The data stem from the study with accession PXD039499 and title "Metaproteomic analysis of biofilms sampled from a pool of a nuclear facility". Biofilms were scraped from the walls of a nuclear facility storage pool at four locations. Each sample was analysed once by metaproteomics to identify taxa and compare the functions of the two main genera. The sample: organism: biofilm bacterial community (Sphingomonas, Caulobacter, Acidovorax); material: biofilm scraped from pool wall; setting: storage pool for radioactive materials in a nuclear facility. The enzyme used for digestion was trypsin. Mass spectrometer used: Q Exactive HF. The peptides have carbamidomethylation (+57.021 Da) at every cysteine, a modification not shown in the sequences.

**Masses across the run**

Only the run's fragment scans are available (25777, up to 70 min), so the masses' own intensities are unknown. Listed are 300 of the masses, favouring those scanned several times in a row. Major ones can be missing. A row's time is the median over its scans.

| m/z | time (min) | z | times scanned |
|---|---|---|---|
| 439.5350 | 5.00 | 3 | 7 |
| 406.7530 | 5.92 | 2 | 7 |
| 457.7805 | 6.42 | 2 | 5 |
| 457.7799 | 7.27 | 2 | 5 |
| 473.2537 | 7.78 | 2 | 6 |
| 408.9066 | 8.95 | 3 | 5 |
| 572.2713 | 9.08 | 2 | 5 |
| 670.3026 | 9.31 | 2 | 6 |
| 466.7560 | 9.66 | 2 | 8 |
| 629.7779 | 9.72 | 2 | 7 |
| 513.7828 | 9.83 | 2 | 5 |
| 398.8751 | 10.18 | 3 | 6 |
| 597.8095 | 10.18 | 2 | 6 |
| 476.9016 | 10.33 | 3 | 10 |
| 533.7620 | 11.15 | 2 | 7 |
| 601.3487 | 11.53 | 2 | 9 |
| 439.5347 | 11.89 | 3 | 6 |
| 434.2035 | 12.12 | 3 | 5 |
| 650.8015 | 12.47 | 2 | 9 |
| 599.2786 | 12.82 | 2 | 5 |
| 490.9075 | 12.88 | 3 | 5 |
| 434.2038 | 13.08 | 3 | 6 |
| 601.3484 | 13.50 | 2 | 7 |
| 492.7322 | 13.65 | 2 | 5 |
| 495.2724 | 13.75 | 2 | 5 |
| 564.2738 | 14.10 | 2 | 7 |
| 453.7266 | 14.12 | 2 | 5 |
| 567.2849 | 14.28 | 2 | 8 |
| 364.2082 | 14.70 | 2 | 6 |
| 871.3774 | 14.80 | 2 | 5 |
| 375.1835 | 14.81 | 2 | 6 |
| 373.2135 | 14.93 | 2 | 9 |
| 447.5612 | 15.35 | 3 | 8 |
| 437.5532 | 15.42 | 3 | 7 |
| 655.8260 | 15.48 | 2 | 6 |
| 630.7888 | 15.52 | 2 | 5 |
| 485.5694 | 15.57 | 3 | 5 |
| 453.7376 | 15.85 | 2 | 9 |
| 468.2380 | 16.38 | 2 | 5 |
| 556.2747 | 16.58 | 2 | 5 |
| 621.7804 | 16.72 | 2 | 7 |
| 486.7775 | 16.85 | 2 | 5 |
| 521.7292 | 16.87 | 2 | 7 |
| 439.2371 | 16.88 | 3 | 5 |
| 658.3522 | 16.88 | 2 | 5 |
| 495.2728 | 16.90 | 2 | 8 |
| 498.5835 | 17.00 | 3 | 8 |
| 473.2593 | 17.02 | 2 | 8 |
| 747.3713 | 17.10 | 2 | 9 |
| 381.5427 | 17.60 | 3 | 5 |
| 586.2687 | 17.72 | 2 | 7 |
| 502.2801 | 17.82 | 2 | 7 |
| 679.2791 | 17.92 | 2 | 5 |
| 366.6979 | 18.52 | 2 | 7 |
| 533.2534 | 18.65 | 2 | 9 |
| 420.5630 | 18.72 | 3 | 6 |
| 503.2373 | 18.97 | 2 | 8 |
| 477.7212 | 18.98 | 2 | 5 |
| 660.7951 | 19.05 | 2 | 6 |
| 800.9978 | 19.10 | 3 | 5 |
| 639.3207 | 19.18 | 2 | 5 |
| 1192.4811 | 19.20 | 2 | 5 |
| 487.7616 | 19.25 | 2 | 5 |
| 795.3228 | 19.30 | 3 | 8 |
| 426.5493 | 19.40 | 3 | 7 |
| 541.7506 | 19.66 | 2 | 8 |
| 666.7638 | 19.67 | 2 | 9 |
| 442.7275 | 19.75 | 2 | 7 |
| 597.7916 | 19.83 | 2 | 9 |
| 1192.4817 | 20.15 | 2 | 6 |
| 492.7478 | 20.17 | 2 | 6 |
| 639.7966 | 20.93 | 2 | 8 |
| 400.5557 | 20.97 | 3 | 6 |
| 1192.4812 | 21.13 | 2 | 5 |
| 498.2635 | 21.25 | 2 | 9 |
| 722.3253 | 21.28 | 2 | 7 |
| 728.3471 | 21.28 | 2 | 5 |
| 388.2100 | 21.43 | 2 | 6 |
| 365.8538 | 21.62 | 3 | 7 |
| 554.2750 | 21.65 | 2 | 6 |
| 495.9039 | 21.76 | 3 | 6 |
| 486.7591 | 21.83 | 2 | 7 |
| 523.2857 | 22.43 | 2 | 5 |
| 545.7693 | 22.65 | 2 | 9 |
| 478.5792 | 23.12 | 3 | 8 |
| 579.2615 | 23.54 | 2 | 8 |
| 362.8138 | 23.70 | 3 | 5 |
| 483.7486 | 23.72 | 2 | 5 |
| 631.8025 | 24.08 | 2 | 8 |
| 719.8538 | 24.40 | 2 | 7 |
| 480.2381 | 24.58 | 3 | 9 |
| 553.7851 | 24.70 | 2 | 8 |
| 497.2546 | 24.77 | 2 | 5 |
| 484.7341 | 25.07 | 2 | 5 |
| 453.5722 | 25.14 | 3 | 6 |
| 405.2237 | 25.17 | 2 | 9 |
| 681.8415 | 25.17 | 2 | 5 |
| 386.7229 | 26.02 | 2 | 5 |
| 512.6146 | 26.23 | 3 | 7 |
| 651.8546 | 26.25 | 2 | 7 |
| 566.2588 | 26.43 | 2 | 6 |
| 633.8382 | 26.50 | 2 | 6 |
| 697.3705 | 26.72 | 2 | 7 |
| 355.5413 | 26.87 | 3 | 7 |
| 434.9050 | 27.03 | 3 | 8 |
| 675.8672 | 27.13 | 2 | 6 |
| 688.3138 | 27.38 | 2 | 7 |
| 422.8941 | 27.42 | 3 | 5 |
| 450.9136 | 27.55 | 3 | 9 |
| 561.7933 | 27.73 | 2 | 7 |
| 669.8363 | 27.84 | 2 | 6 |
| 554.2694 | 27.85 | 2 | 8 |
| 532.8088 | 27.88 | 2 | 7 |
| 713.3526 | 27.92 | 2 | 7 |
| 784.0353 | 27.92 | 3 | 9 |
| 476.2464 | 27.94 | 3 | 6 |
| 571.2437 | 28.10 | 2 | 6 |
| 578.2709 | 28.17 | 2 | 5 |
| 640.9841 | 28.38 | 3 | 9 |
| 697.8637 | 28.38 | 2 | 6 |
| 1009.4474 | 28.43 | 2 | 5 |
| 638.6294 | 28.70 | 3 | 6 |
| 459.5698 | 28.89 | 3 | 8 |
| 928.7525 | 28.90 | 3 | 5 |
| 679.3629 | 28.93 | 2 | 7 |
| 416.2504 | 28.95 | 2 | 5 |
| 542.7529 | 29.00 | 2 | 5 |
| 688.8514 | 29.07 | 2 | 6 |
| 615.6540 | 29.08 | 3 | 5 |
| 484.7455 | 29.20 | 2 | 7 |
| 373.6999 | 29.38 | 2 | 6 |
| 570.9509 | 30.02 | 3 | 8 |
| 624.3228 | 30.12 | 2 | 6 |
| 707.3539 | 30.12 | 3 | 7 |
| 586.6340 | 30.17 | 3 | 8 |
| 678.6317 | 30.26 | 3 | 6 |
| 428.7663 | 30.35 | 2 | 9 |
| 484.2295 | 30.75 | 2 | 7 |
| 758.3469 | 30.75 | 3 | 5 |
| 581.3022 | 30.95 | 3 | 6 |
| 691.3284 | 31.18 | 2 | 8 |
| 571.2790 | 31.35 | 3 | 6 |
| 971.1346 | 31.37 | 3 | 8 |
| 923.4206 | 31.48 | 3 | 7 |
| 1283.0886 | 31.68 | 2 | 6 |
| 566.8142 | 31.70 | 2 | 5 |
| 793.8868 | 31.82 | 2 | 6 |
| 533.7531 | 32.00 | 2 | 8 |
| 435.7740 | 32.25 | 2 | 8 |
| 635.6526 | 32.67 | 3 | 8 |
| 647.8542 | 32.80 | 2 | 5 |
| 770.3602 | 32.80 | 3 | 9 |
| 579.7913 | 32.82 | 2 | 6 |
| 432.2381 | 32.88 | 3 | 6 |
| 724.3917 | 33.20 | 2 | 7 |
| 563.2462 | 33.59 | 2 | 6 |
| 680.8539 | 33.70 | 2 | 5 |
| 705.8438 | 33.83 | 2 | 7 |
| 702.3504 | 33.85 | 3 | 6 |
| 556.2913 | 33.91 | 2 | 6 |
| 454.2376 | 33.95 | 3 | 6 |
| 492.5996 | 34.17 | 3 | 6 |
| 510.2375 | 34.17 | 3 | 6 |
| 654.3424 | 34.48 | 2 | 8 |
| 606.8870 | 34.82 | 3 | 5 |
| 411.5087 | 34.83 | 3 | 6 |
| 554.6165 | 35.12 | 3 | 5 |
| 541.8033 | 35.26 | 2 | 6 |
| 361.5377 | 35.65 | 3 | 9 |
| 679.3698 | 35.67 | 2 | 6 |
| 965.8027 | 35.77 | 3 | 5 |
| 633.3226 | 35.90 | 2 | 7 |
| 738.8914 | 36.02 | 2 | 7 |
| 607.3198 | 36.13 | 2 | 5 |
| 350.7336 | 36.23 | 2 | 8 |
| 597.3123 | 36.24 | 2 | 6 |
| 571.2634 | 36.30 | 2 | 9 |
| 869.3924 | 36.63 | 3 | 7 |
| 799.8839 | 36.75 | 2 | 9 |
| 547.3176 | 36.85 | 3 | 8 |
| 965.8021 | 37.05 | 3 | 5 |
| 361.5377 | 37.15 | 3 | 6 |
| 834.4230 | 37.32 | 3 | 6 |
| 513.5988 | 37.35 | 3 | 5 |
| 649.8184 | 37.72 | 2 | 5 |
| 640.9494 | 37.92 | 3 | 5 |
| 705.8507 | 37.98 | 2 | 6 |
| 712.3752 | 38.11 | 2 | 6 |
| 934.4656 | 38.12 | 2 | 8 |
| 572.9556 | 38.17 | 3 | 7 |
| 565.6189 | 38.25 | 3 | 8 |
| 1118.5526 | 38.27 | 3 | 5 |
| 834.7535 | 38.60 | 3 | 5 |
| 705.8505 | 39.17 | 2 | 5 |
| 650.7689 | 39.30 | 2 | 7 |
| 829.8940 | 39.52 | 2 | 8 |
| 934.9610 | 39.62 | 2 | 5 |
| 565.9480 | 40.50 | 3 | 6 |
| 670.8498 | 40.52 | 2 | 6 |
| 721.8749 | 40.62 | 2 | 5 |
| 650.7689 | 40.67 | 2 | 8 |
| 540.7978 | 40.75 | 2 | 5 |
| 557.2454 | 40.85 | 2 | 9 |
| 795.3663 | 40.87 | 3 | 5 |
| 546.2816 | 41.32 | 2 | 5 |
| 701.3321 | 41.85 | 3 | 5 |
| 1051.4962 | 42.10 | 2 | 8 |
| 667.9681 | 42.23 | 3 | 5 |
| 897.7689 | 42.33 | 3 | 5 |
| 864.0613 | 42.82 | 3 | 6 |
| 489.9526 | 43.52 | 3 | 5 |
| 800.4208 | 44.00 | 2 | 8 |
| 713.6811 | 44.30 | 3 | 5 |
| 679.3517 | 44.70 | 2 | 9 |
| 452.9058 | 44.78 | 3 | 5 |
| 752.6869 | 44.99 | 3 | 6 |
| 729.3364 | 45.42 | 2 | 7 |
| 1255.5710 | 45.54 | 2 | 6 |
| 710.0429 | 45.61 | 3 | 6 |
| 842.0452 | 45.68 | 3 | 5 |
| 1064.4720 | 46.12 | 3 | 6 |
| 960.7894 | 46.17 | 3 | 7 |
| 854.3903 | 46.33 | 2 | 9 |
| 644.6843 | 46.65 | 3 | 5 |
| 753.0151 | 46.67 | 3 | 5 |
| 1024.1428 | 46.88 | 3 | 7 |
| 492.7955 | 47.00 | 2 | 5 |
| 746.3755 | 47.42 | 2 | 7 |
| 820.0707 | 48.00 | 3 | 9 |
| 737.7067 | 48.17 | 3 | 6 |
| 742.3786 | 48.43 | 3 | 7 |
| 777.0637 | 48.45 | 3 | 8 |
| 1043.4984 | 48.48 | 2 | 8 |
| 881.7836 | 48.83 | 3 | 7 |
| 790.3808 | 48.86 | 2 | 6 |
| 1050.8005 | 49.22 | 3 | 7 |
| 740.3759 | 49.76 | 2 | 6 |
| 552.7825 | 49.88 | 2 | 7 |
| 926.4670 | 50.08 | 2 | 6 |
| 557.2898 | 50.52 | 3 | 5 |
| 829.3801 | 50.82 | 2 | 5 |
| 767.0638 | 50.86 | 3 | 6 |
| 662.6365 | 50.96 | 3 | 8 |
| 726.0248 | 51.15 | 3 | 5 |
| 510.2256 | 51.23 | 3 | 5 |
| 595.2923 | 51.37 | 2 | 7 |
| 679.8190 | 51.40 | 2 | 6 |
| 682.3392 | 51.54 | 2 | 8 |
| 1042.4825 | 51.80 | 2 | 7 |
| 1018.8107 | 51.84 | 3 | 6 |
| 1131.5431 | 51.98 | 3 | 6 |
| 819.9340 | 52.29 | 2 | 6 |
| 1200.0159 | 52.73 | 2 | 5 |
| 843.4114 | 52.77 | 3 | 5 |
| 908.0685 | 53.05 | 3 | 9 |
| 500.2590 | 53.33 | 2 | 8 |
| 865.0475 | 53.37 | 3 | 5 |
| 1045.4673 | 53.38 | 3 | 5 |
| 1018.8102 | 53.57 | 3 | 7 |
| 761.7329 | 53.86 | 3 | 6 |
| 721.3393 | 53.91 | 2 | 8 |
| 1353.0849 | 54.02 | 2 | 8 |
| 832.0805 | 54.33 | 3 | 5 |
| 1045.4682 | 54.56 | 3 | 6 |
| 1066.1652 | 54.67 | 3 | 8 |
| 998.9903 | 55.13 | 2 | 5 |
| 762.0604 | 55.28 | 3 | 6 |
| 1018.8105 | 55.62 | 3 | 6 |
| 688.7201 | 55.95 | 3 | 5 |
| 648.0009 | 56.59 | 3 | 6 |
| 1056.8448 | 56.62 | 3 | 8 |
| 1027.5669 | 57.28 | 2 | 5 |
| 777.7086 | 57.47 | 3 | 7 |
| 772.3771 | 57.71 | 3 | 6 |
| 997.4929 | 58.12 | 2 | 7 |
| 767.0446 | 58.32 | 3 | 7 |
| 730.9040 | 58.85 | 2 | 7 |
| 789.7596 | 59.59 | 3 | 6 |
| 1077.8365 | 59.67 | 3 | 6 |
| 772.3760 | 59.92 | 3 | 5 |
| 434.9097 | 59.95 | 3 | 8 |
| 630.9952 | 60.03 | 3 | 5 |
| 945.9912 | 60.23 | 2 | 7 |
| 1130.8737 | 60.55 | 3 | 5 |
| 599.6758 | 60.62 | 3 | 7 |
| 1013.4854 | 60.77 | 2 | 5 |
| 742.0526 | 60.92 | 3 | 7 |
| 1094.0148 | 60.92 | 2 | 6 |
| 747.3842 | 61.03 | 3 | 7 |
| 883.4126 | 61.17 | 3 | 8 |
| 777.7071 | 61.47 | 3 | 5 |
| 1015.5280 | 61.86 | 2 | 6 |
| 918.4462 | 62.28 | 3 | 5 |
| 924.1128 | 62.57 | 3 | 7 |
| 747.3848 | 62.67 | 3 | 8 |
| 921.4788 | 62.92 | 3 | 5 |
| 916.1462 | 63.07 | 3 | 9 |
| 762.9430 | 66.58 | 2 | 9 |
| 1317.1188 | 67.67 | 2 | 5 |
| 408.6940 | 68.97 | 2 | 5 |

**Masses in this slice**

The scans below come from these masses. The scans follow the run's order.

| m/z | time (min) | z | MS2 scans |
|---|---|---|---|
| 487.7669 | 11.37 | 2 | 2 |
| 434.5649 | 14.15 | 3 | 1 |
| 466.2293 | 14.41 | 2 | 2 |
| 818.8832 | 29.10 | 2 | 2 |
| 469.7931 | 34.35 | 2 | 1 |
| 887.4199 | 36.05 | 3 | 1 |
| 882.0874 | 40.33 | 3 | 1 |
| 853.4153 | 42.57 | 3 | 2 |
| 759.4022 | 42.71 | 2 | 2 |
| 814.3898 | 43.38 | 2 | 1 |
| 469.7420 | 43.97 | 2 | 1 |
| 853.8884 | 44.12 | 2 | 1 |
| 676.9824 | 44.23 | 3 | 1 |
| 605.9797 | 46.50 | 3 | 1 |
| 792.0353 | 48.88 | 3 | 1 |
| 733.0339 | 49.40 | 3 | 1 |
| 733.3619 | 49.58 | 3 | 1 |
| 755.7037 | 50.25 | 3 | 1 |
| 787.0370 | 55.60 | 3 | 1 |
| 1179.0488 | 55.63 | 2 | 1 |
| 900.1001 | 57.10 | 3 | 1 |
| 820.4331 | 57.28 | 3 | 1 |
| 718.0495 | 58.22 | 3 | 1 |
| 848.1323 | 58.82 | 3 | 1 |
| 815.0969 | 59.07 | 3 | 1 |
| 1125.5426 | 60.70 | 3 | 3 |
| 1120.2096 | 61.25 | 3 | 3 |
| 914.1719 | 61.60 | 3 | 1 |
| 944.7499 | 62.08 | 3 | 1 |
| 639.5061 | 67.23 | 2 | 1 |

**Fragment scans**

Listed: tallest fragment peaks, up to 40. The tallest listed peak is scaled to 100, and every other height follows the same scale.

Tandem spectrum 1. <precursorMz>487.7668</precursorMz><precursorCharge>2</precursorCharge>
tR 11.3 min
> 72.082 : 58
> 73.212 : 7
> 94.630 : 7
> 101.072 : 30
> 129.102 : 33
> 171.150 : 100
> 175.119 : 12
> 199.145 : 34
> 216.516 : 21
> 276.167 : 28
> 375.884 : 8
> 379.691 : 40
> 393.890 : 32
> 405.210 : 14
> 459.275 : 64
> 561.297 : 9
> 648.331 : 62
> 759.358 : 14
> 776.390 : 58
Sequences that fit:
1. VVQSGVETR (99%)
Ions assigned: 72.082 = imm. V, 101.072 = imm. Q, 171.150 = a2, 175.119 = y1, 199.145 = b2, 276.167 = y2, 379.691 = y7-H2O^2, 405.210 = y3, 561.297 = y5, 648.331 = y6, 759.358 = y7-NH3, 776.390 = y7

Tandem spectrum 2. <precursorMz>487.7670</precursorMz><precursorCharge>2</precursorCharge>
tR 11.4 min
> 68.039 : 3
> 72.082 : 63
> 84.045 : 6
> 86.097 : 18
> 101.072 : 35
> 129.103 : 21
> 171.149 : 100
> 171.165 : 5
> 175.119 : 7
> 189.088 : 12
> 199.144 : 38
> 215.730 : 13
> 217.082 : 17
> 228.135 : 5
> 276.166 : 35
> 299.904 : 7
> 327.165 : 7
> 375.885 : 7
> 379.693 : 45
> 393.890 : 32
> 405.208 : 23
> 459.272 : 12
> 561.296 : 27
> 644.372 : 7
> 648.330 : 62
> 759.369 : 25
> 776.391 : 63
The same precursor as scan 1 and at about the same time. The peaks in common include scan 1's b2, y1, y2, y3, y5, y6 and y7.
Sequences that fit:
1. VVQSGVETR (99%)
Ions assigned: 72.082 = imm. V, 84.045 = imm. E-H2O, 101.072 = imm. Q, 171.149 = a2, 175.119 = y1, 199.144 = b2, 228.135 = internal-VQ, 276.166 = y2, 379.693 = y7-H2O^2, 405.208 = y3, 561.296 = y5, 648.330 = y6, 759.369 = y7-NH3, 776.391 = y7

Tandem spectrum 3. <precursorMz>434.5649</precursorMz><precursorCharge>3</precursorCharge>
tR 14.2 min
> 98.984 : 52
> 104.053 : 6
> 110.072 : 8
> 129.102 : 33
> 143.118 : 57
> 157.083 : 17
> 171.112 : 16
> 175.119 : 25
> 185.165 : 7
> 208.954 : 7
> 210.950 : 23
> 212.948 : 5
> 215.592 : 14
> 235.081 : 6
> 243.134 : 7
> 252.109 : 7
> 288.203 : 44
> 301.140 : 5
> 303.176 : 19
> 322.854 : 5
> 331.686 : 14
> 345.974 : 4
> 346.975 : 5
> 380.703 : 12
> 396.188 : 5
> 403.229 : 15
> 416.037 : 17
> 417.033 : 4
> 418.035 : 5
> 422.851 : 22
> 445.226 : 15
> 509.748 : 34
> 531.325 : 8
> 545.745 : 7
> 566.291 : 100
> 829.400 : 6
Sequences that fit:
1. AVLEETRAEQR (99%)
Ions assigned: 143.118 = a2, 171.112 = b2, 175.119 = y1, 243.134 = internal-LE, 303.176 = y2, 380.703 = y6^2, 445.226 = y7^2, 509.748 = y8^2, 566.291 = y9^2

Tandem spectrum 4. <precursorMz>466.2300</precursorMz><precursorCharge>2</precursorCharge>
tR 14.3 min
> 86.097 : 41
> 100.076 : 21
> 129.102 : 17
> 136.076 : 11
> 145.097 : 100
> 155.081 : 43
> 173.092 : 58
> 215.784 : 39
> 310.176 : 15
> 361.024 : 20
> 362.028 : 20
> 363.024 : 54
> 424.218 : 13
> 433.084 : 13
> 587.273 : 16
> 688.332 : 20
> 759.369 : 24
Sequences that fit:
1. ATATYNYK (99%)
Ions assigned: 129.102 = y1-H2O, 136.076 = imm. Y, 145.097 = a2, 155.081 = b2-H2O, 173.092 = b2, 310.176 = y2, 424.218 = y3, 587.273 = y4, 688.332 = y5, 759.369 = y6

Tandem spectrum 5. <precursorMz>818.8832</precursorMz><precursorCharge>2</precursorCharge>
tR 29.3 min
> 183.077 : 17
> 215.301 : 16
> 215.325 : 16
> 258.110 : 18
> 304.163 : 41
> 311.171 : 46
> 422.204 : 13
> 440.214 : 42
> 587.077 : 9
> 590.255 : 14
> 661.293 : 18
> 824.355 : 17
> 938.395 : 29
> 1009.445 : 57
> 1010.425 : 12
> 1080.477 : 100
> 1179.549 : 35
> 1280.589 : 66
Sequences that fit:
1. EAGVTVAANYAGNDER (99%)
Ions assigned: 183.077 = b2-H2O, 258.110 = b3, 304.163 = y2, 440.214 = b5-H2O, 590.255 = y5, 661.293 = y6, 824.355 = y7, 938.395 = y8, 1009.445 = y9, 1080.477 = y10, 1179.549 = y11, 1280.589 = y12

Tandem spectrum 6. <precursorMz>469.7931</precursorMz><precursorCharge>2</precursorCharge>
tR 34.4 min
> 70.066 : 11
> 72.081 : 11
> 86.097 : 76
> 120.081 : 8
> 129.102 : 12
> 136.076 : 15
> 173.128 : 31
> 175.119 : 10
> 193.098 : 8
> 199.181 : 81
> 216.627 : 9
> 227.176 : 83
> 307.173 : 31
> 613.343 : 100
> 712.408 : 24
Sequences that fit:
1. IIVPLNNR (70%)
Ions assigned: 70.066 = imm. P, 72.081 = imm. V, 86.097 = imm. L/I, 175.119 = y1, 199.181 = a2, 227.176 = b2, 307.173 = y5^2, 613.343 = y5, 712.408 = y6

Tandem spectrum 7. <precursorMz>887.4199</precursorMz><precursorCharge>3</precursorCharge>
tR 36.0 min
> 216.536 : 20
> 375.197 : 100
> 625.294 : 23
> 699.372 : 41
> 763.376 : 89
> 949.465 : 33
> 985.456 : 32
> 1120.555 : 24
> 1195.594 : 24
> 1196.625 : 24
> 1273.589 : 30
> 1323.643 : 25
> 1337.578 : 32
Sequences that fit:
1. HTTGVETTTGPLGAGCGNSVGM[Oxidation]AIAER (90%)
Ions assigned: 375.197 = y3, 625.294 = b6, 699.372 = y7-CH4SO, 763.376 = y7, 949.465 = y9, 985.456 = b10, 1120.555 = y11, 1195.594 = b12, 1273.589 = y13-CH4SO, 1323.643 = b14, 1337.578 = y13

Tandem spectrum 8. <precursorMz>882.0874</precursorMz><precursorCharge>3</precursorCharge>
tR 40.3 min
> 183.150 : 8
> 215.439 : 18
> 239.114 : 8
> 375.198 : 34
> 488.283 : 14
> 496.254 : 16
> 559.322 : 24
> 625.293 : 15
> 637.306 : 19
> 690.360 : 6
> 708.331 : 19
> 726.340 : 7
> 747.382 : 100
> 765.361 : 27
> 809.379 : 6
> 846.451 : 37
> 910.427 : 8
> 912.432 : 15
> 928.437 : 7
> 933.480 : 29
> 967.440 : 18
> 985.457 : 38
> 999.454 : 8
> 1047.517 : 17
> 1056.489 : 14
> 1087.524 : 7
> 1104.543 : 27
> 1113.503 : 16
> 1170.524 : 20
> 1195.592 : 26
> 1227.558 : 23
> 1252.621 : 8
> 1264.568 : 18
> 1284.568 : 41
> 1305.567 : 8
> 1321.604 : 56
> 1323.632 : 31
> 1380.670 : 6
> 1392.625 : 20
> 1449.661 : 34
Relative to scan 7, the neutral mass is about 16.00 Da lighter. Recurring here: that scan's b6, b10, b12 and y3. Moved by the same mass: scan 7's y7 to 747.382, y9 to 933.480, y11 to 1104.543, y13 to 1321.604.
Sequences that fit:
1. HTTGVETTTGPLGAGCGNSVGMAIAER (99%)
Ions assigned: 239.114 = b2, 375.198 = y3, 488.283 = y4, 496.254 = b5, 559.322 = y5, 625.293 = b6, 690.360 = y6, 708.331 = b7-H2O, 726.340 = b7, 747.382 = y7, 809.379 = b8-H2O, 846.451 = y8, 910.427 = b9-H2O, 928.437 = b9, 933.480 = y9, 967.440 = b10-H2O, 985.457 = b10, 1047.517 = y10, 1087.524 = y11-NH3, 1104.543 = y11, 1195.592 = b12, 1252.621 = b13, 1264.568 = y12, 1321.604 = y13, 1380.670 = b15, 1392.625 = y14, 1449.661 = y15

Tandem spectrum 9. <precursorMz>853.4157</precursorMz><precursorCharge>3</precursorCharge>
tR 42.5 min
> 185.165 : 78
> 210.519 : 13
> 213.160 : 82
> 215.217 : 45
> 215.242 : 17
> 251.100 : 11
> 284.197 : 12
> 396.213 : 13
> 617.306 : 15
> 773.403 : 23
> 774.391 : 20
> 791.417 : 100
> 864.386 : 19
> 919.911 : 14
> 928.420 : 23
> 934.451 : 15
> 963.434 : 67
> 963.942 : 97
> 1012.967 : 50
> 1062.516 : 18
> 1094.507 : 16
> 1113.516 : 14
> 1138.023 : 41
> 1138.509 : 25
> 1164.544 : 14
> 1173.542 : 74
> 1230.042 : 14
Sequences that fit:
1. VLASYVAQNNGYTDVGDPTFRDR (90%)
Ions assigned: 185.165 = a2, 213.160 = b2, 251.100 = internal-SY, 284.197 = b3, 396.213 = y6^2, 617.306 = internal-PTFRD, 773.403 = y6-H2O, 774.391 = y6-NH3, 791.417 = y6, 963.434 = y17^2, 963.942 = y17^2 iso1, 1012.967 = y18^2, 1094.507 = y19^2, 1138.023 = y20^2, 1164.544 = y21-H2O^2, 1173.542 = y21^2

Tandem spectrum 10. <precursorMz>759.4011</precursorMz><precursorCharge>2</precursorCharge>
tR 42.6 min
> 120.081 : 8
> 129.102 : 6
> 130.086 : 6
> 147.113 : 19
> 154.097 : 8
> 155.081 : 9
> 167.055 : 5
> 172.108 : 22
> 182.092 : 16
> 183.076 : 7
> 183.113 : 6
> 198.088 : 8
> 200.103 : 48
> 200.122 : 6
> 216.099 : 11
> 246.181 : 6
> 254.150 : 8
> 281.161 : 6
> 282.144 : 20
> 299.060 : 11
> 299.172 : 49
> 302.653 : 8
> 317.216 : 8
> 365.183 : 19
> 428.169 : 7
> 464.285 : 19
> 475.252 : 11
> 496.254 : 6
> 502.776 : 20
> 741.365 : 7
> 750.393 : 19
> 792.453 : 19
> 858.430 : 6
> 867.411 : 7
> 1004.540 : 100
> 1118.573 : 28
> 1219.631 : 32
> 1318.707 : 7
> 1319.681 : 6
Sequences that fit:
1. QAVTNPDNTIFAVK (99%)
Ions assigned: 120.081 = imm. F, 129.102 = y1-H2O, 130.086 = y1-NH3, 147.113 = y1, 172.108 = a2, 182.092 = b2-H2O, 183.076 = b2-NH3, 198.088 = internal-TN-H2O, 200.103 = b2, 216.099 = internal-TN, 246.181 = y2, 281.161 = b3-H2O, 282.144 = b3-NH3, 299.172 = b3, 317.216 = y3, 464.285 = y4, 496.254 = b5-H2O, 502.776 = y9^2, 750.393 = parent-H2O^2, 792.453 = y7, 1004.540 = y9, 1118.573 = y10, 1219.631 = y11, 1318.707 = y12

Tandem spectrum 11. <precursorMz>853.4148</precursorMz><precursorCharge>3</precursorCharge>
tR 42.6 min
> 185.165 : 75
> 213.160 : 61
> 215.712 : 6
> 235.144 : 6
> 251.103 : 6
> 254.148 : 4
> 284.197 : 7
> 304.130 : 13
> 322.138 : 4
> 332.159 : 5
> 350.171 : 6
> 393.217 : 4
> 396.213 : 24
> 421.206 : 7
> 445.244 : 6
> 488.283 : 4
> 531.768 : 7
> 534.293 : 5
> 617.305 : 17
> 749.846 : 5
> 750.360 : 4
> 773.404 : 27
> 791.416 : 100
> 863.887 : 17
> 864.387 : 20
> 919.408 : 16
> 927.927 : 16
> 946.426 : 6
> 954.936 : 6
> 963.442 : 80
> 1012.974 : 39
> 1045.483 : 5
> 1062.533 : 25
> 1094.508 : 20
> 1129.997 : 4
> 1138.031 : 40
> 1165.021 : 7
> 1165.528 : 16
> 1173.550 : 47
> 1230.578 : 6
The same precursor as scan 9 and at about the same time. The peaks in common include that scan's b3, y6, y6^2, y17^2, y18^2, y19^2, y20^2 and y21^2.
Sequences that fit:
1. VLASYVAQNNGYTDVGDPTFRDR (90%)
Ions assigned: 185.165 = a2, 213.160 = b2, 251.103 = internal-SY, 284.197 = b3, 304.130 = internal-ASY-H2O, 322.138 = internal-ASY, 332.159 = internal-SYV-H2O, 350.171 = internal-SYV, 396.213 = y6^2, 421.206 = internal-ASYV, 531.768 = y9^2, 534.293 = b5, 617.305 = internal-PTFRD, 749.846 = y13^2, 773.404 = y6-H2O, 791.416 = y6, 863.887 = y15^2, 864.387 = y15^2 iso1, 919.408 = y16-NH3^2, 927.927 = y16^2, 954.936 = y17-NH3^2, 963.442 = y17^2, 1012.974 = y18^2, 1062.533 = y9, 1094.508 = y19^2, 1138.031 = y20^2, 1165.021 = y21-NH3^2, 1165.528 = y21-NH3^2 iso1, 1173.550 = y21^2

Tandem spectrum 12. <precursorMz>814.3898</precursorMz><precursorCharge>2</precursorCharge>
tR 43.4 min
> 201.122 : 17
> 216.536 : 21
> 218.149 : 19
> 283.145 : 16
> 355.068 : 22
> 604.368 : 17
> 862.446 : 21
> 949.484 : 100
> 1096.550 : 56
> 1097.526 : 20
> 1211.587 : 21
Sequences that fit:
1. ISDTDFSEETTALAK (99%)
Ions assigned: 201.122 = b2, 218.149 = y2, 604.368 = y6, 862.446 = y8, 949.484 = y9, 1096.550 = y10, 1211.587 = y11

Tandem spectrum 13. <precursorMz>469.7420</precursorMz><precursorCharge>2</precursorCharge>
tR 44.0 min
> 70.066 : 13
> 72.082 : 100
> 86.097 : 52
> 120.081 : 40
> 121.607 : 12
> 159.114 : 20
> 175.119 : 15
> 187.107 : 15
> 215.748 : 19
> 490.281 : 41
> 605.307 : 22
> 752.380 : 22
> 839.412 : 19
Sequences that fit:
1. VSFDMAIR (99%)
Ions assigned: 72.082 = imm. V, 86.097 = imm. L/I, 120.081 = imm. F, 159.114 = a2, 175.119 = y1, 187.107 = b2, 490.281 = y4, 605.307 = y5, 752.380 = y6, 839.412 = y7

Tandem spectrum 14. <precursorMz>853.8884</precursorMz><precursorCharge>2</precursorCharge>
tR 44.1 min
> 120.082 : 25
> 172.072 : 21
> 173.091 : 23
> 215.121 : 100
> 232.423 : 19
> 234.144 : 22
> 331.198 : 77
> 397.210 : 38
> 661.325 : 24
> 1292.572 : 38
Sequences that fit:
1. TANGAGGDGDTFFVYSK (90%)
Ions assigned: 120.082 = imm. F, 173.091 = b2, 234.144 = y2, 397.210 = y3, 1292.572 = y12

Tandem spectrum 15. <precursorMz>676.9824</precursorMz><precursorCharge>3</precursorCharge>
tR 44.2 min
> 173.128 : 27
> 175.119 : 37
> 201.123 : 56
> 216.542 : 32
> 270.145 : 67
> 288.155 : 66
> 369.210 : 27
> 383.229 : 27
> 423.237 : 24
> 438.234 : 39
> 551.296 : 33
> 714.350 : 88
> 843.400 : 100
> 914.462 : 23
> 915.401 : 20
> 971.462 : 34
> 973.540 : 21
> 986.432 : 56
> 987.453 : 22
Sequences that fit:
1. LMGHFAEEAAQEYQFTR picked at isotope +1 (99%)
Ions assigned: 175.119 = y1, 423.237 = y3, 551.296 = y4, 714.350 = y5, 843.400 = y6, 915.401 = b8, 971.462 = y7, 986.432 = b9

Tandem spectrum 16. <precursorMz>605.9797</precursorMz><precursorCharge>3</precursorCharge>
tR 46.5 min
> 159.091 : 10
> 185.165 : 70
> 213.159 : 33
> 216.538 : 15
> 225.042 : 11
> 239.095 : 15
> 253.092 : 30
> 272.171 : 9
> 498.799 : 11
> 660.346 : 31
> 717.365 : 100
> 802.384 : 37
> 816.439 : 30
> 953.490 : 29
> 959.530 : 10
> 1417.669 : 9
Sequences that fit:
1. IVSVGMFEHVGPPQYR (90%)
Ions assigned: 185.165 = a2, 213.159 = b2, 660.346 = y5, 717.365 = y6, 802.384 = y14^2, 816.439 = y7, 953.490 = y8, 1417.669 = y12

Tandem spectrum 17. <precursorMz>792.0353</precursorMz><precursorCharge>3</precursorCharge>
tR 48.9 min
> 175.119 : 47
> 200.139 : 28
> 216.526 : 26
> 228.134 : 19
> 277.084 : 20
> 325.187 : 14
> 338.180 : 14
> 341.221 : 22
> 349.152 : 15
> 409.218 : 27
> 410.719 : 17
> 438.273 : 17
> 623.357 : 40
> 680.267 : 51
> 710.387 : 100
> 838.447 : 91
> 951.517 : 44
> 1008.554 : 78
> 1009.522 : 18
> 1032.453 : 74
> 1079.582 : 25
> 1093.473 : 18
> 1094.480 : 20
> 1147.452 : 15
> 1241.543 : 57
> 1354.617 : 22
Sequences that fit:
1. QGYYNAASYEM[Oxidation]AGLQSTIAYR picked at isotope +1 (98%)
Ions assigned: 175.119 = y1, 277.084 = internal-EM[Oxidation], 338.180 = y2, 349.152 = b3, 409.218 = y3, 410.719 = y7-H2O^2, 623.357 = y5, 680.267 = b6-NH3, 710.387 = y6, 838.447 = y7, 951.517 = y8, 1008.554 = y9, 1079.582 = y10, 1147.452 = b10

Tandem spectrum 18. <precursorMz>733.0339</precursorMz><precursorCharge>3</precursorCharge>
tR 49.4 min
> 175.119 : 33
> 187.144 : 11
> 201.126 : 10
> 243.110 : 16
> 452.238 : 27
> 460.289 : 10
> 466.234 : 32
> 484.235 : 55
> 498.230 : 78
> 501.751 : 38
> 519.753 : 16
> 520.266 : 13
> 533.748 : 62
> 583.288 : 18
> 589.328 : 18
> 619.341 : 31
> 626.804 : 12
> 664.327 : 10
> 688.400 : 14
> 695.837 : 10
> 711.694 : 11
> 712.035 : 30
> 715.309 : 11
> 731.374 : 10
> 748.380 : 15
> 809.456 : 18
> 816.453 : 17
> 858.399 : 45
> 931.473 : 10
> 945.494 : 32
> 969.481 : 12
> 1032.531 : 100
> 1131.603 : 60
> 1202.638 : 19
Sequences that fit:
1. YM[Oxidation]RPFFHAVSEQVEALTR (99%)
Ions assigned: 175.119 = y1, 460.289 = y4, 498.230 = b7^2, 533.748 = b8^2, 583.288 = b9^2, 589.328 = y5, 626.804 = b10^2, 688.400 = y6, 816.453 = y7, 858.399 = b6, 945.494 = y8, 1032.531 = y9, 1131.603 = y10, 1202.638 = y11

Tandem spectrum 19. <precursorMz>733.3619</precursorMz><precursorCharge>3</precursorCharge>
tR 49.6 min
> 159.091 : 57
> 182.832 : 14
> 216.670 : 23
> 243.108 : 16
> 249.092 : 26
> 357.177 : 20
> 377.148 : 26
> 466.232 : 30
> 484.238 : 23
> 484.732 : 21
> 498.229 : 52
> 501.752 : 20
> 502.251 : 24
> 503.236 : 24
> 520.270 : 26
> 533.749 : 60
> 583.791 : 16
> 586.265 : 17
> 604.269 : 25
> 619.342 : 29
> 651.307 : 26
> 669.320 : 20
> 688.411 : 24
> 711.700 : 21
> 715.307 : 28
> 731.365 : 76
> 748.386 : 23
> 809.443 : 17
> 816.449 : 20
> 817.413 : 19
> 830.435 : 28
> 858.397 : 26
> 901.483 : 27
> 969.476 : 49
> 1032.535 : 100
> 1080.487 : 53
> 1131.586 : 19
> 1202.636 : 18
Sequences that fit:
1. YM[Oxidation]RPFFHAVSEQVEALTR picked at isotope +1 (75%)
2. YMRP[Oxidation]FFHAVSEQVEALTR picked at isotope +1 (5%)
Too few site-determining ions to place the modification firmly.
Ions assigned under the best match: 357.177 = internal-EQV, 498.229 = b7^2, 503.236 = internal-FFHA, 533.749 = b8^2, 688.411 = y6, 711.700 = parent-CH4SO^3, 816.449 = y7, 817.413 = y14^2, 858.397 = b6, 1032.535 = y9, 1131.586 = y10, 1202.636 = y11

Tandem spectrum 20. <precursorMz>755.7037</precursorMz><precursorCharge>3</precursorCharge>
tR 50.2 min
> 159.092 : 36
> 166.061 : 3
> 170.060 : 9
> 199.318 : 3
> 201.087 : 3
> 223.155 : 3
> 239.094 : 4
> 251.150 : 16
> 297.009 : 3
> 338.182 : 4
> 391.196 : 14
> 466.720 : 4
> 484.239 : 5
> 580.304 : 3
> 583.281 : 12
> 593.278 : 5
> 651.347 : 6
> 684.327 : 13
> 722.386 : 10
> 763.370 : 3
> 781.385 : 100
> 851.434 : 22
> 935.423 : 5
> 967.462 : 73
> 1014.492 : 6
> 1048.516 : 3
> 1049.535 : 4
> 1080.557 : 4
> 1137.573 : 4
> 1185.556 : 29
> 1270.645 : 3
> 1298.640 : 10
Sequences that fit:
1. IHSIEAAEYNGIWPTSSFSR (99%)
Ions assigned: 159.092 = imm. W, 201.087 = internal-EA, 223.155 = a2, 251.150 = b2, 338.182 = b3, 391.196 = y7^2, 484.239 = y8^2, 580.304 = b5, 583.281 = y5, 593.278 = b11^2, 651.347 = b6, 684.327 = y6, 722.386 = b7, 763.370 = y7-H2O, 781.385 = y7, 851.434 = b8, 967.462 = y8, 1014.492 = b9, 1080.557 = y9, 1137.573 = y10, 1185.556 = b11, 1270.645 = a12, 1298.640 = b12

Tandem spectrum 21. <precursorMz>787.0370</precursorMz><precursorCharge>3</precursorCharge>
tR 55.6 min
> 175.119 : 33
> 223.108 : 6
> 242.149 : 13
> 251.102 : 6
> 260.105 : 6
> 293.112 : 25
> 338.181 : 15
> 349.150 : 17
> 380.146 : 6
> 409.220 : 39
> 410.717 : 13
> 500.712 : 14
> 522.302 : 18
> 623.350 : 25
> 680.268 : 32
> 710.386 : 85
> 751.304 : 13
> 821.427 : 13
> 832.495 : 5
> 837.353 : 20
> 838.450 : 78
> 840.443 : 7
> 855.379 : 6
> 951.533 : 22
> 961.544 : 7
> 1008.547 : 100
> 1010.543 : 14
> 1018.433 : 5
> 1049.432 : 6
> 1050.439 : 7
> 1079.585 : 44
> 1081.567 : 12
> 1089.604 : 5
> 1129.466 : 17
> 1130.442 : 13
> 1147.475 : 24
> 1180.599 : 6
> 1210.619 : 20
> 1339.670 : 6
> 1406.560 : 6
Sequences that fit:
1. QGYYNAASYEMAGLQSTIAYR picked at isotope +2 (99%)
Ions assigned: 175.119 = y1, 223.108 = internal-SY-CO, 242.149 = internal-LQ, 251.102 = internal-SY, 260.105 = internal-MAG, 293.112 = internal-YE, 338.181 = y2, 349.150 = b3, 380.146 = internal-SYE, 409.220 = y3, 410.717 = y7-H2O^2, 522.302 = y4, 623.350 = y5, 680.268 = b6-NH3, 710.386 = y6, 751.304 = b7-NH3, 821.427 = y7-NH3, 837.353 = b8-H2O, 838.450 = y7, 855.379 = b8, 951.533 = y8, 1008.547 = y9, 1018.433 = b9, 1079.585 = y10, 1129.466 = b10-H2O, 1130.442 = b10-NH3, 1147.475 = b10, 1210.619 = y11, 1339.670 = y12, 1406.560 = b13

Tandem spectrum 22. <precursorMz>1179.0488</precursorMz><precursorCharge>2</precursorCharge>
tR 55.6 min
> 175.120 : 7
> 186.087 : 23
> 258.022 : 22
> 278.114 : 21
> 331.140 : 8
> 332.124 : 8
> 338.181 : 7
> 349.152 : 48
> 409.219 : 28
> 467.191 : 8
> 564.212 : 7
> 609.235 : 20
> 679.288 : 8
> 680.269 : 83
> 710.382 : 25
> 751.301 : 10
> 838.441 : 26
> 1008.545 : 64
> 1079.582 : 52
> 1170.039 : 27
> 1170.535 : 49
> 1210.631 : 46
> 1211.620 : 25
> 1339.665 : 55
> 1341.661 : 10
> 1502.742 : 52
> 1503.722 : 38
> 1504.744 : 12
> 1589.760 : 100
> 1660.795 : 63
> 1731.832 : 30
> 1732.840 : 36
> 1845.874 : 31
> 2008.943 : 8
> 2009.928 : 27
Sequences that fit:
1. QGYYNAASYEMAGLQSTIAYR (99%)
Ions assigned: 175.120 = y1, 186.087 = b2, 278.114 = internal-YN, 331.140 = b3-H2O, 332.124 = b3-NH3, 338.181 = y2, 349.152 = b3, 409.219 = y3, 609.235 = b5-NH3, 679.288 = b6-H2O, 680.269 = b6-NH3, 710.382 = y6, 751.301 = b7-NH3, 838.441 = y7, 1008.545 = y9, 1079.582 = y10, 1170.039 = parent-H2O^2, 1170.535 = parent-NH3^2, 1210.631 = y11, 1339.665 = y12, 1589.760 = y14, 1660.795 = y15, 1731.832 = y16, 1732.840 = y16 iso1, 1845.874 = y17, 2008.943 = y18

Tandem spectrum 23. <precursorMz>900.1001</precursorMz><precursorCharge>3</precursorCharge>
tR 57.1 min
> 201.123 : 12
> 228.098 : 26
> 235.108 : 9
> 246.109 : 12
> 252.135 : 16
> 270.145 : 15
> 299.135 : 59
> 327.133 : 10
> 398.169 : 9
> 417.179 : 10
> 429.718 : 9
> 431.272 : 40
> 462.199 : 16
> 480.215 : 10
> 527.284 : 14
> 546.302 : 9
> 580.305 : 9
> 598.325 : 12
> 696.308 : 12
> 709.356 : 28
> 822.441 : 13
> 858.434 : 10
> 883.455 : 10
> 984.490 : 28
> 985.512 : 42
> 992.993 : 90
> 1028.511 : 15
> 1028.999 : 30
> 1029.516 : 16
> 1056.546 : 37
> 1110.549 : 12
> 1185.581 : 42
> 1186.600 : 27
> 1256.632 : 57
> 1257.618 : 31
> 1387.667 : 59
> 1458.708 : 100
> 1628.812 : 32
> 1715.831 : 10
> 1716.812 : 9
Sequences that fit:
1. TGSAYYAPATSGIAMAEAYLYDQKR (99%)
Ions assigned: 228.098 = b3-H2O, 235.108 = internal-AY, 246.109 = b3, 252.135 = internal-PAT-H2O, 270.145 = internal-PAT, 299.135 = b4-H2O, 327.133 = internal-YY, 398.169 = internal-AYY, 431.272 = y3, 462.199 = b5-H2O, 480.215 = b5, 527.284 = internal-PATSGI, 546.302 = y4, 696.308 = b7-H2O, 709.356 = y5, 822.441 = y6, 858.434 = y15^2, 984.490 = y18-NH3^2, 985.512 = y7, 992.993 = y18^2, 1028.511 = y19^2, 1056.546 = y8, 1185.581 = y9, 1256.632 = y10, 1387.667 = y11, 1458.708 = y12, 1628.812 = y14, 1715.831 = y15

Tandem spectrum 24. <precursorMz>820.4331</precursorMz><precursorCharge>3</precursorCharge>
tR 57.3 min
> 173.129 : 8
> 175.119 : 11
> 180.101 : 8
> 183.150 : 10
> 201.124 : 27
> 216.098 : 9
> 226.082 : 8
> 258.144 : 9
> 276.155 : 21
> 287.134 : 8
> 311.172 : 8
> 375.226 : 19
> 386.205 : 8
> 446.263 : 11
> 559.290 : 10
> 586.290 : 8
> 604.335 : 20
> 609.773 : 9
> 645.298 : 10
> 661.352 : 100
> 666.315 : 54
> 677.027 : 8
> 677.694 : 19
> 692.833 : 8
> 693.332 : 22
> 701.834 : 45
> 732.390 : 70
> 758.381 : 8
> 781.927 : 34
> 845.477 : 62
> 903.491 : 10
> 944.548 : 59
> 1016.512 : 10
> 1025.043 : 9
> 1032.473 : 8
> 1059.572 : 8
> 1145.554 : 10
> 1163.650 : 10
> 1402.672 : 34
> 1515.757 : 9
Sequences that fit:
1. LNELRGDM[Oxidation]SLADAIVLAGSAAVEK (99%)
Ions assigned: 173.129 = internal-SL-CO, 201.124 = internal-SL, 216.098 = internal-AGS, 258.144 = y2-H2O, 276.155 = y2, 287.134 = internal-AGSA, 375.226 = y3, 446.263 = y4, 604.335 = y6, 661.352 = y7, 666.315 = b12^2, 692.833 = b13-H2O^2, 693.332 = b13-NH3^2, 701.834 = b13^2, 732.390 = y8, 758.381 = b14^2, 845.477 = y9, 944.548 = y10, 1032.473 = b9, 1145.554 = b10, 1402.672 = b13, 1515.757 = b14

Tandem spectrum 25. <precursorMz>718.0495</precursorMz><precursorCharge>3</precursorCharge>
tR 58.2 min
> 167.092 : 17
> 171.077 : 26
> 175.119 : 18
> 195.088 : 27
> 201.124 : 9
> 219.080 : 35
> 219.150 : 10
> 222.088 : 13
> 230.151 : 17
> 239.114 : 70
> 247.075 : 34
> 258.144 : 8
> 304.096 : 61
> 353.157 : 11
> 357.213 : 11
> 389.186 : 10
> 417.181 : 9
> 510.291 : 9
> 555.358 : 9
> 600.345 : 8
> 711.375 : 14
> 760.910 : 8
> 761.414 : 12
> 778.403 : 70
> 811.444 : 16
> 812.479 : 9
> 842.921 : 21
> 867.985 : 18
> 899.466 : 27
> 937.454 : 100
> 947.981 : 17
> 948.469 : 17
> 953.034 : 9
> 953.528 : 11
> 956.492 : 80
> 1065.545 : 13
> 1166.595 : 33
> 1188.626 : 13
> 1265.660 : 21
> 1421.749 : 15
Sequences that fit:
1. DMGILTVGVVTKPFAFEGNR picked at isotope +1 (99%)
Ions assigned: 175.119 = y1, 201.124 = internal-TV, 219.080 = a2, 230.151 = internal-TK, 247.075 = b2, 258.144 = internal-TVG, 304.096 = b3, 357.213 = internal-TVGV, 389.186 = a4, 417.181 = b4, 711.375 = y13^2, 760.910 = y14^2, 761.414 = y14^2 iso1, 811.444 = y15^2, 867.985 = y16^2, 937.454 = y8, 953.034 = y18^2, 953.528 = y18^2 iso1, 1065.545 = y9, 1166.595 = y10, 1265.660 = y11, 1421.749 = y13

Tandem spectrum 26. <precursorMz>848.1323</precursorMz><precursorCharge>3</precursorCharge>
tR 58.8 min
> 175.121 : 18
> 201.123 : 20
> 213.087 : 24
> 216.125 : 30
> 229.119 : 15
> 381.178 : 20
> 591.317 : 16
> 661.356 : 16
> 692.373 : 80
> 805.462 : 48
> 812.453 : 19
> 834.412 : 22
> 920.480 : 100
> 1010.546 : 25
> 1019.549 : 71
Sequences that fit:
1. LDGSAIRVPTPDVSLVDLTFTPAR picked at isotope +2 (90%)
Ions assigned: 175.121 = y1, 201.123 = a2, 213.087 = internal-PD, 229.119 = b2, 591.317 = y5, 661.356 = b13^2, 692.373 = y6, 805.462 = y7, 812.453 = b8, 920.480 = y8, 1010.546 = b10, 1019.549 = y9

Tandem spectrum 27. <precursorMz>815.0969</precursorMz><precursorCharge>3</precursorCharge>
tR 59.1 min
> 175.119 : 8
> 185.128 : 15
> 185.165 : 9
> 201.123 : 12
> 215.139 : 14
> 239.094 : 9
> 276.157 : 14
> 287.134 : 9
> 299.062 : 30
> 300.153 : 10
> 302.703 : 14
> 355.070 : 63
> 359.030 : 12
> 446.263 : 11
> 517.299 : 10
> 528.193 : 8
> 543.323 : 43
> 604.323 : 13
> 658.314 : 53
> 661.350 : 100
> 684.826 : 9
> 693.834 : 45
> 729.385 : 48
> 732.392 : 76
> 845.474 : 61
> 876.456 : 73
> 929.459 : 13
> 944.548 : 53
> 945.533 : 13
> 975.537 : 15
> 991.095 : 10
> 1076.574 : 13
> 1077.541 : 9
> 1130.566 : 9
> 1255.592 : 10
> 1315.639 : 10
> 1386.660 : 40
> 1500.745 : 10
Relative to scan 24, this peptide measures about 16.01 Da lighter. Shared peaks include scan 24's y2, y4, y6, y7, y8, y9 and y10. Moved by the same mass, divided by the ion's charge: scan 24's b12^2 to 658.314, b13 to 1386.660, b13^2 to 693.834.
Sequences that fit:
1. LNELRGDMSLADAIVLAGSAAVEK (90%)
Ions assigned: 185.128 = internal-LA, 201.123 = internal-SL, 276.157 = y2, 287.134 = internal-AGSA, 446.263 = y4, 517.299 = y5, 604.323 = y6, 658.314 = b12^2, 661.350 = y7, 684.826 = b13-H2O^2, 693.834 = b13^2, 732.392 = y8, 845.474 = y9, 929.459 = b8, 944.548 = y10, 1315.639 = b12, 1386.660 = b13

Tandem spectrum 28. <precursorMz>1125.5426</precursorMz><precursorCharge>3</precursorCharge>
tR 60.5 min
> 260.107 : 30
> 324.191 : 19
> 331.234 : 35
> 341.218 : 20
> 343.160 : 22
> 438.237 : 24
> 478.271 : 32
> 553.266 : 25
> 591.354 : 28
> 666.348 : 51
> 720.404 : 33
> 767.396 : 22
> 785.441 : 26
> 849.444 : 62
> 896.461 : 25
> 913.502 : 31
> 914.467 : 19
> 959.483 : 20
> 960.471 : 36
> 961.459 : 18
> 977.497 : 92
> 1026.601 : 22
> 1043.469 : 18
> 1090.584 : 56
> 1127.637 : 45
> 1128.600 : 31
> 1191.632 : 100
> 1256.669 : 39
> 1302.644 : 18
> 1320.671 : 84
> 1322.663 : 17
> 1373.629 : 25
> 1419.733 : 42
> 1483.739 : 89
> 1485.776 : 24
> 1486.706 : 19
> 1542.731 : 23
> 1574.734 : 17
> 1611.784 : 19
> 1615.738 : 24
Sequences that fit:
1. QVLDNLTM[Oxidation]EKSDLEMQYETLQEELM[Oxidation]ALK (90%)
Ions assigned: 260.107 = internal-MQ, 324.191 = b3-NH3, 331.234 = y3, 341.218 = b3, 343.160 = internal-LDN, 438.237 = b4-H2O, 478.271 = y4, 553.266 = b5-NH3, 591.354 = y5, 666.348 = b6-NH3, 720.404 = y6, 767.396 = b7-NH3, 785.441 = y7-CH4SO, 849.444 = y7, 913.502 = y8-CH4SO, 959.483 = y8-H2O, 960.471 = y8-NH3, 977.497 = y8, 1043.469 = b9-NH3, 1090.584 = y9, 1127.637 = y10-CH4SO, 1191.632 = y10, 1256.669 = y11-CH4SO, 1320.671 = y11, 1373.629 = b12-NH3, 1419.733 = y12-CH4SO, 1483.739 = y12, 1486.706 = b13-NH3, 1611.784 = y13

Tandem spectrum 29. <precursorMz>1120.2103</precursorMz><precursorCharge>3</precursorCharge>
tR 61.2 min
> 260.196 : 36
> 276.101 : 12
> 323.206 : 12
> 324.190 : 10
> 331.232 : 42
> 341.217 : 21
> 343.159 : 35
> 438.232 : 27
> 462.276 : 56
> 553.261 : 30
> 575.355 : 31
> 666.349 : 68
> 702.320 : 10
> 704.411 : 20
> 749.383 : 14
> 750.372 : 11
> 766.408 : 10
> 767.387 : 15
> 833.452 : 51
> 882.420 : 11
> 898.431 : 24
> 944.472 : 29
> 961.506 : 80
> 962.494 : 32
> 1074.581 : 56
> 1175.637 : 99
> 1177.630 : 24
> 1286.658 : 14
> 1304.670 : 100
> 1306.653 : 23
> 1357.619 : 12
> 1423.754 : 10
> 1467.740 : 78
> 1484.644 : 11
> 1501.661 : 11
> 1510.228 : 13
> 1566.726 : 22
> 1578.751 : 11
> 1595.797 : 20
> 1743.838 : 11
Relative to scan 28, this peptide measures about 16.00 Da lighter. Recurring here: scan 28's b3 and y3. Shifted by that mass: scan 28's y4 to 462.276, y5 to 575.355, y6 to 704.411, y7 to 833.452, y8 to 961.506.
Sequences that fit:
1. QVLDNLTMEKSDLEM[Oxidation]QYETLQEELMALK (85%)
2. QVLDNLTM[Oxidation]EKSDLEMQYETLQEELMALK (5%)
Too few site-determining ions to place the modification firmly.
Ions assigned under the best match: 260.196 = y2, 276.101 = internal-M[Oxidation]Q, 323.206 = b3-H2O, 324.190 = b3-NH3, 331.232 = y3, 341.217 = b3, 343.159 = internal-LDN, 438.232 = b4-H2O, 462.276 = y4, 553.261 = b5-NH3, 575.355 = y5, 666.349 = b6-NH3, 704.411 = y6, 766.408 = b7-H2O, 767.387 = b7-NH3, 833.452 = y7, 882.420 = b15^2, 898.431 = b8-NH3, 944.472 = y8-NH3, 961.506 = y8, 1074.581 = y9, 1175.637 = y10, 1286.658 = y11-H2O, 1304.670 = y11, 1357.619 = b12-NH3, 1467.740 = y12, 1578.751 = y13-NH3, 1595.797 = y13

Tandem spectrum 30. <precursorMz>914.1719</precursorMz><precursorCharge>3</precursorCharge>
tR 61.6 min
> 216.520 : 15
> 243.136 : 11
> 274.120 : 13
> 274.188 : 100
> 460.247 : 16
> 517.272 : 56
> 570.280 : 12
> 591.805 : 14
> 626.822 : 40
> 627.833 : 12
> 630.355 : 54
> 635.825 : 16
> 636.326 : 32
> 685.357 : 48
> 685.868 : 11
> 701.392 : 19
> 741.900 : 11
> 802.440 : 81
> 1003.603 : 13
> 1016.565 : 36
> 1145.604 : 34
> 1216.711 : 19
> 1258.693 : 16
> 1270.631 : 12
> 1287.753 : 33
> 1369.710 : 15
Sequences that fit:
1. ITGSLHM[Oxidation]TIQTAVLIETLTALGADVR (90%)
Ions assigned: 274.188 = y2, 460.247 = y4, 517.272 = y5, 626.822 = b12-H2O^2, 630.355 = y6, 635.825 = b12^2, 685.357 = b13^2, 701.392 = y7, 741.900 = b14^2, 802.440 = y8, 1016.565 = y10, 1145.604 = y11, 1258.693 = y12, 1270.631 = b12, 1369.710 = b13

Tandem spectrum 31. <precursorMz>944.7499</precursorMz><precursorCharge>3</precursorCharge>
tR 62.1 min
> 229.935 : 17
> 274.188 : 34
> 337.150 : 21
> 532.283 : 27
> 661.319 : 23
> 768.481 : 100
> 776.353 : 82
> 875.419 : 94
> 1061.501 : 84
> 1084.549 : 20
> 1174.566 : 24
Sequences that fit:
1. DVYASEGDTFWGAEELWVDEGAQTR picked at isotope +1 (90%)
Ions assigned: 532.283 = y5, 661.319 = y6, 776.353 = y7, 875.419 = y8, 1061.501 = y9

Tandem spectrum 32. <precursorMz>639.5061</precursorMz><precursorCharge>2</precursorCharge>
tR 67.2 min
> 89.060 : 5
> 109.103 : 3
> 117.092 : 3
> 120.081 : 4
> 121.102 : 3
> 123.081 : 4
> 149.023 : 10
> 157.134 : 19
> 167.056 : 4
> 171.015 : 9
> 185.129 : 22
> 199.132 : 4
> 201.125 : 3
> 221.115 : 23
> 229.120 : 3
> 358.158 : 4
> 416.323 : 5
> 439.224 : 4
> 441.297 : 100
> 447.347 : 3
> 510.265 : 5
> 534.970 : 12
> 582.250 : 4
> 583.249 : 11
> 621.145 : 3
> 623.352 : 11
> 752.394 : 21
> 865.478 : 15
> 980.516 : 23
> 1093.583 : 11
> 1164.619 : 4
Sequences that fit: none found
Several fragments fit a peptide of similar m/z: LALDIEIATYR/2 at m/z 639.36, with 185.129 = b2, 510.265 = y4, 623.352 = y5, 752.394 = y6, 865.478 = y7, 1093.583 = y9, 1164.619 = y10

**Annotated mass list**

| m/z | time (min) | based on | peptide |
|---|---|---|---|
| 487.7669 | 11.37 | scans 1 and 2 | VVQSGVETR |
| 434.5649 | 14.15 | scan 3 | AVLEETRAEQR |
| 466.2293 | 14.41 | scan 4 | ATATYNYK |
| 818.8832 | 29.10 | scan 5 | EAGVTVAANYAGNDER |
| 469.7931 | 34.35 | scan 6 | IIVPLNNR (uncertain) |
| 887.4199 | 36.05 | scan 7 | HTTGVETTTGPLGAGCGNSVGM[Oxidation]AIAER |
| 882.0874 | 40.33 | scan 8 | HTTGVETTTGPLGAGCGNSVGMAIAER |
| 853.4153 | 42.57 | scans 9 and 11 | VLASYVAQNNGYTDVGDPTFRDR |
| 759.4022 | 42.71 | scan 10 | QAVTNPDNTIFAVK |
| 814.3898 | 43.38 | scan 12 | ISDTDFSEETTALAK |
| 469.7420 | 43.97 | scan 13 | VSFDMAIR |
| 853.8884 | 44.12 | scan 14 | TANGAGGDGDTFFVYSK |
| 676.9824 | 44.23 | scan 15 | LMGHFAEEAAQEYQFTR picked at isotope +1 |
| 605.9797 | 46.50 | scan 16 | IVSVGMFEHVGPPQYR |
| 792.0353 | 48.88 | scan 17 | QGYYNAASYEM[Oxidation]AGLQSTIAYR picked at isotope +1 |
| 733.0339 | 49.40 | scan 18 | YM[Oxidation]RPFFHAVSEQVEALTR |
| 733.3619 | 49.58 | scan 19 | YM[Oxidation]RPFFHAVSEQVEALTR picked at isotope +1 (uncertain) |
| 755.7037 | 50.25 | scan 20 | IHSIEAAEYNGIWPTSSFSR |
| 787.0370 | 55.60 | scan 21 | QGYYNAASYEMAGLQSTIAYR picked at isotope +2 |
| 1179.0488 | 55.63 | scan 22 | QGYYNAASYEMAGLQSTIAYR |
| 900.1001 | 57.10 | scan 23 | TGSAYYAPATSGIAMAEAYLYDQKR |
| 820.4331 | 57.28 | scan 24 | LNELRGDM[Oxidation]SLADAIVLAGSAAVEK |
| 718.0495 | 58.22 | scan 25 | DMGILTVGVVTKPFAFEGNR picked at isotope +1 |
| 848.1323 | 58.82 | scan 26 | LDGSAIRVPTPDVSLVDLTFTPAR picked at isotope +2 |
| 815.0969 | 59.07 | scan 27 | LNELRGDMSLADAIVLAGSAAVEK |
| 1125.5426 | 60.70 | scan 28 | QVLDNLTM[Oxidation]EKSDLEMQYETLQEELM[Oxidation]ALK |
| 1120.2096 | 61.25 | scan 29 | QVLDNLTMEKSDLEM[Oxidation]QYETLQEELMALK (site uncertain) |
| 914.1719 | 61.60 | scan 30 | ITGSLHM[Oxidation]TIQTAVLIETLTALGADVR |
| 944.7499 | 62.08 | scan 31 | DVYASEGDTFWGAEELWVDEGAQTR picked at isotope +1 |
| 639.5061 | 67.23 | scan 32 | unknown |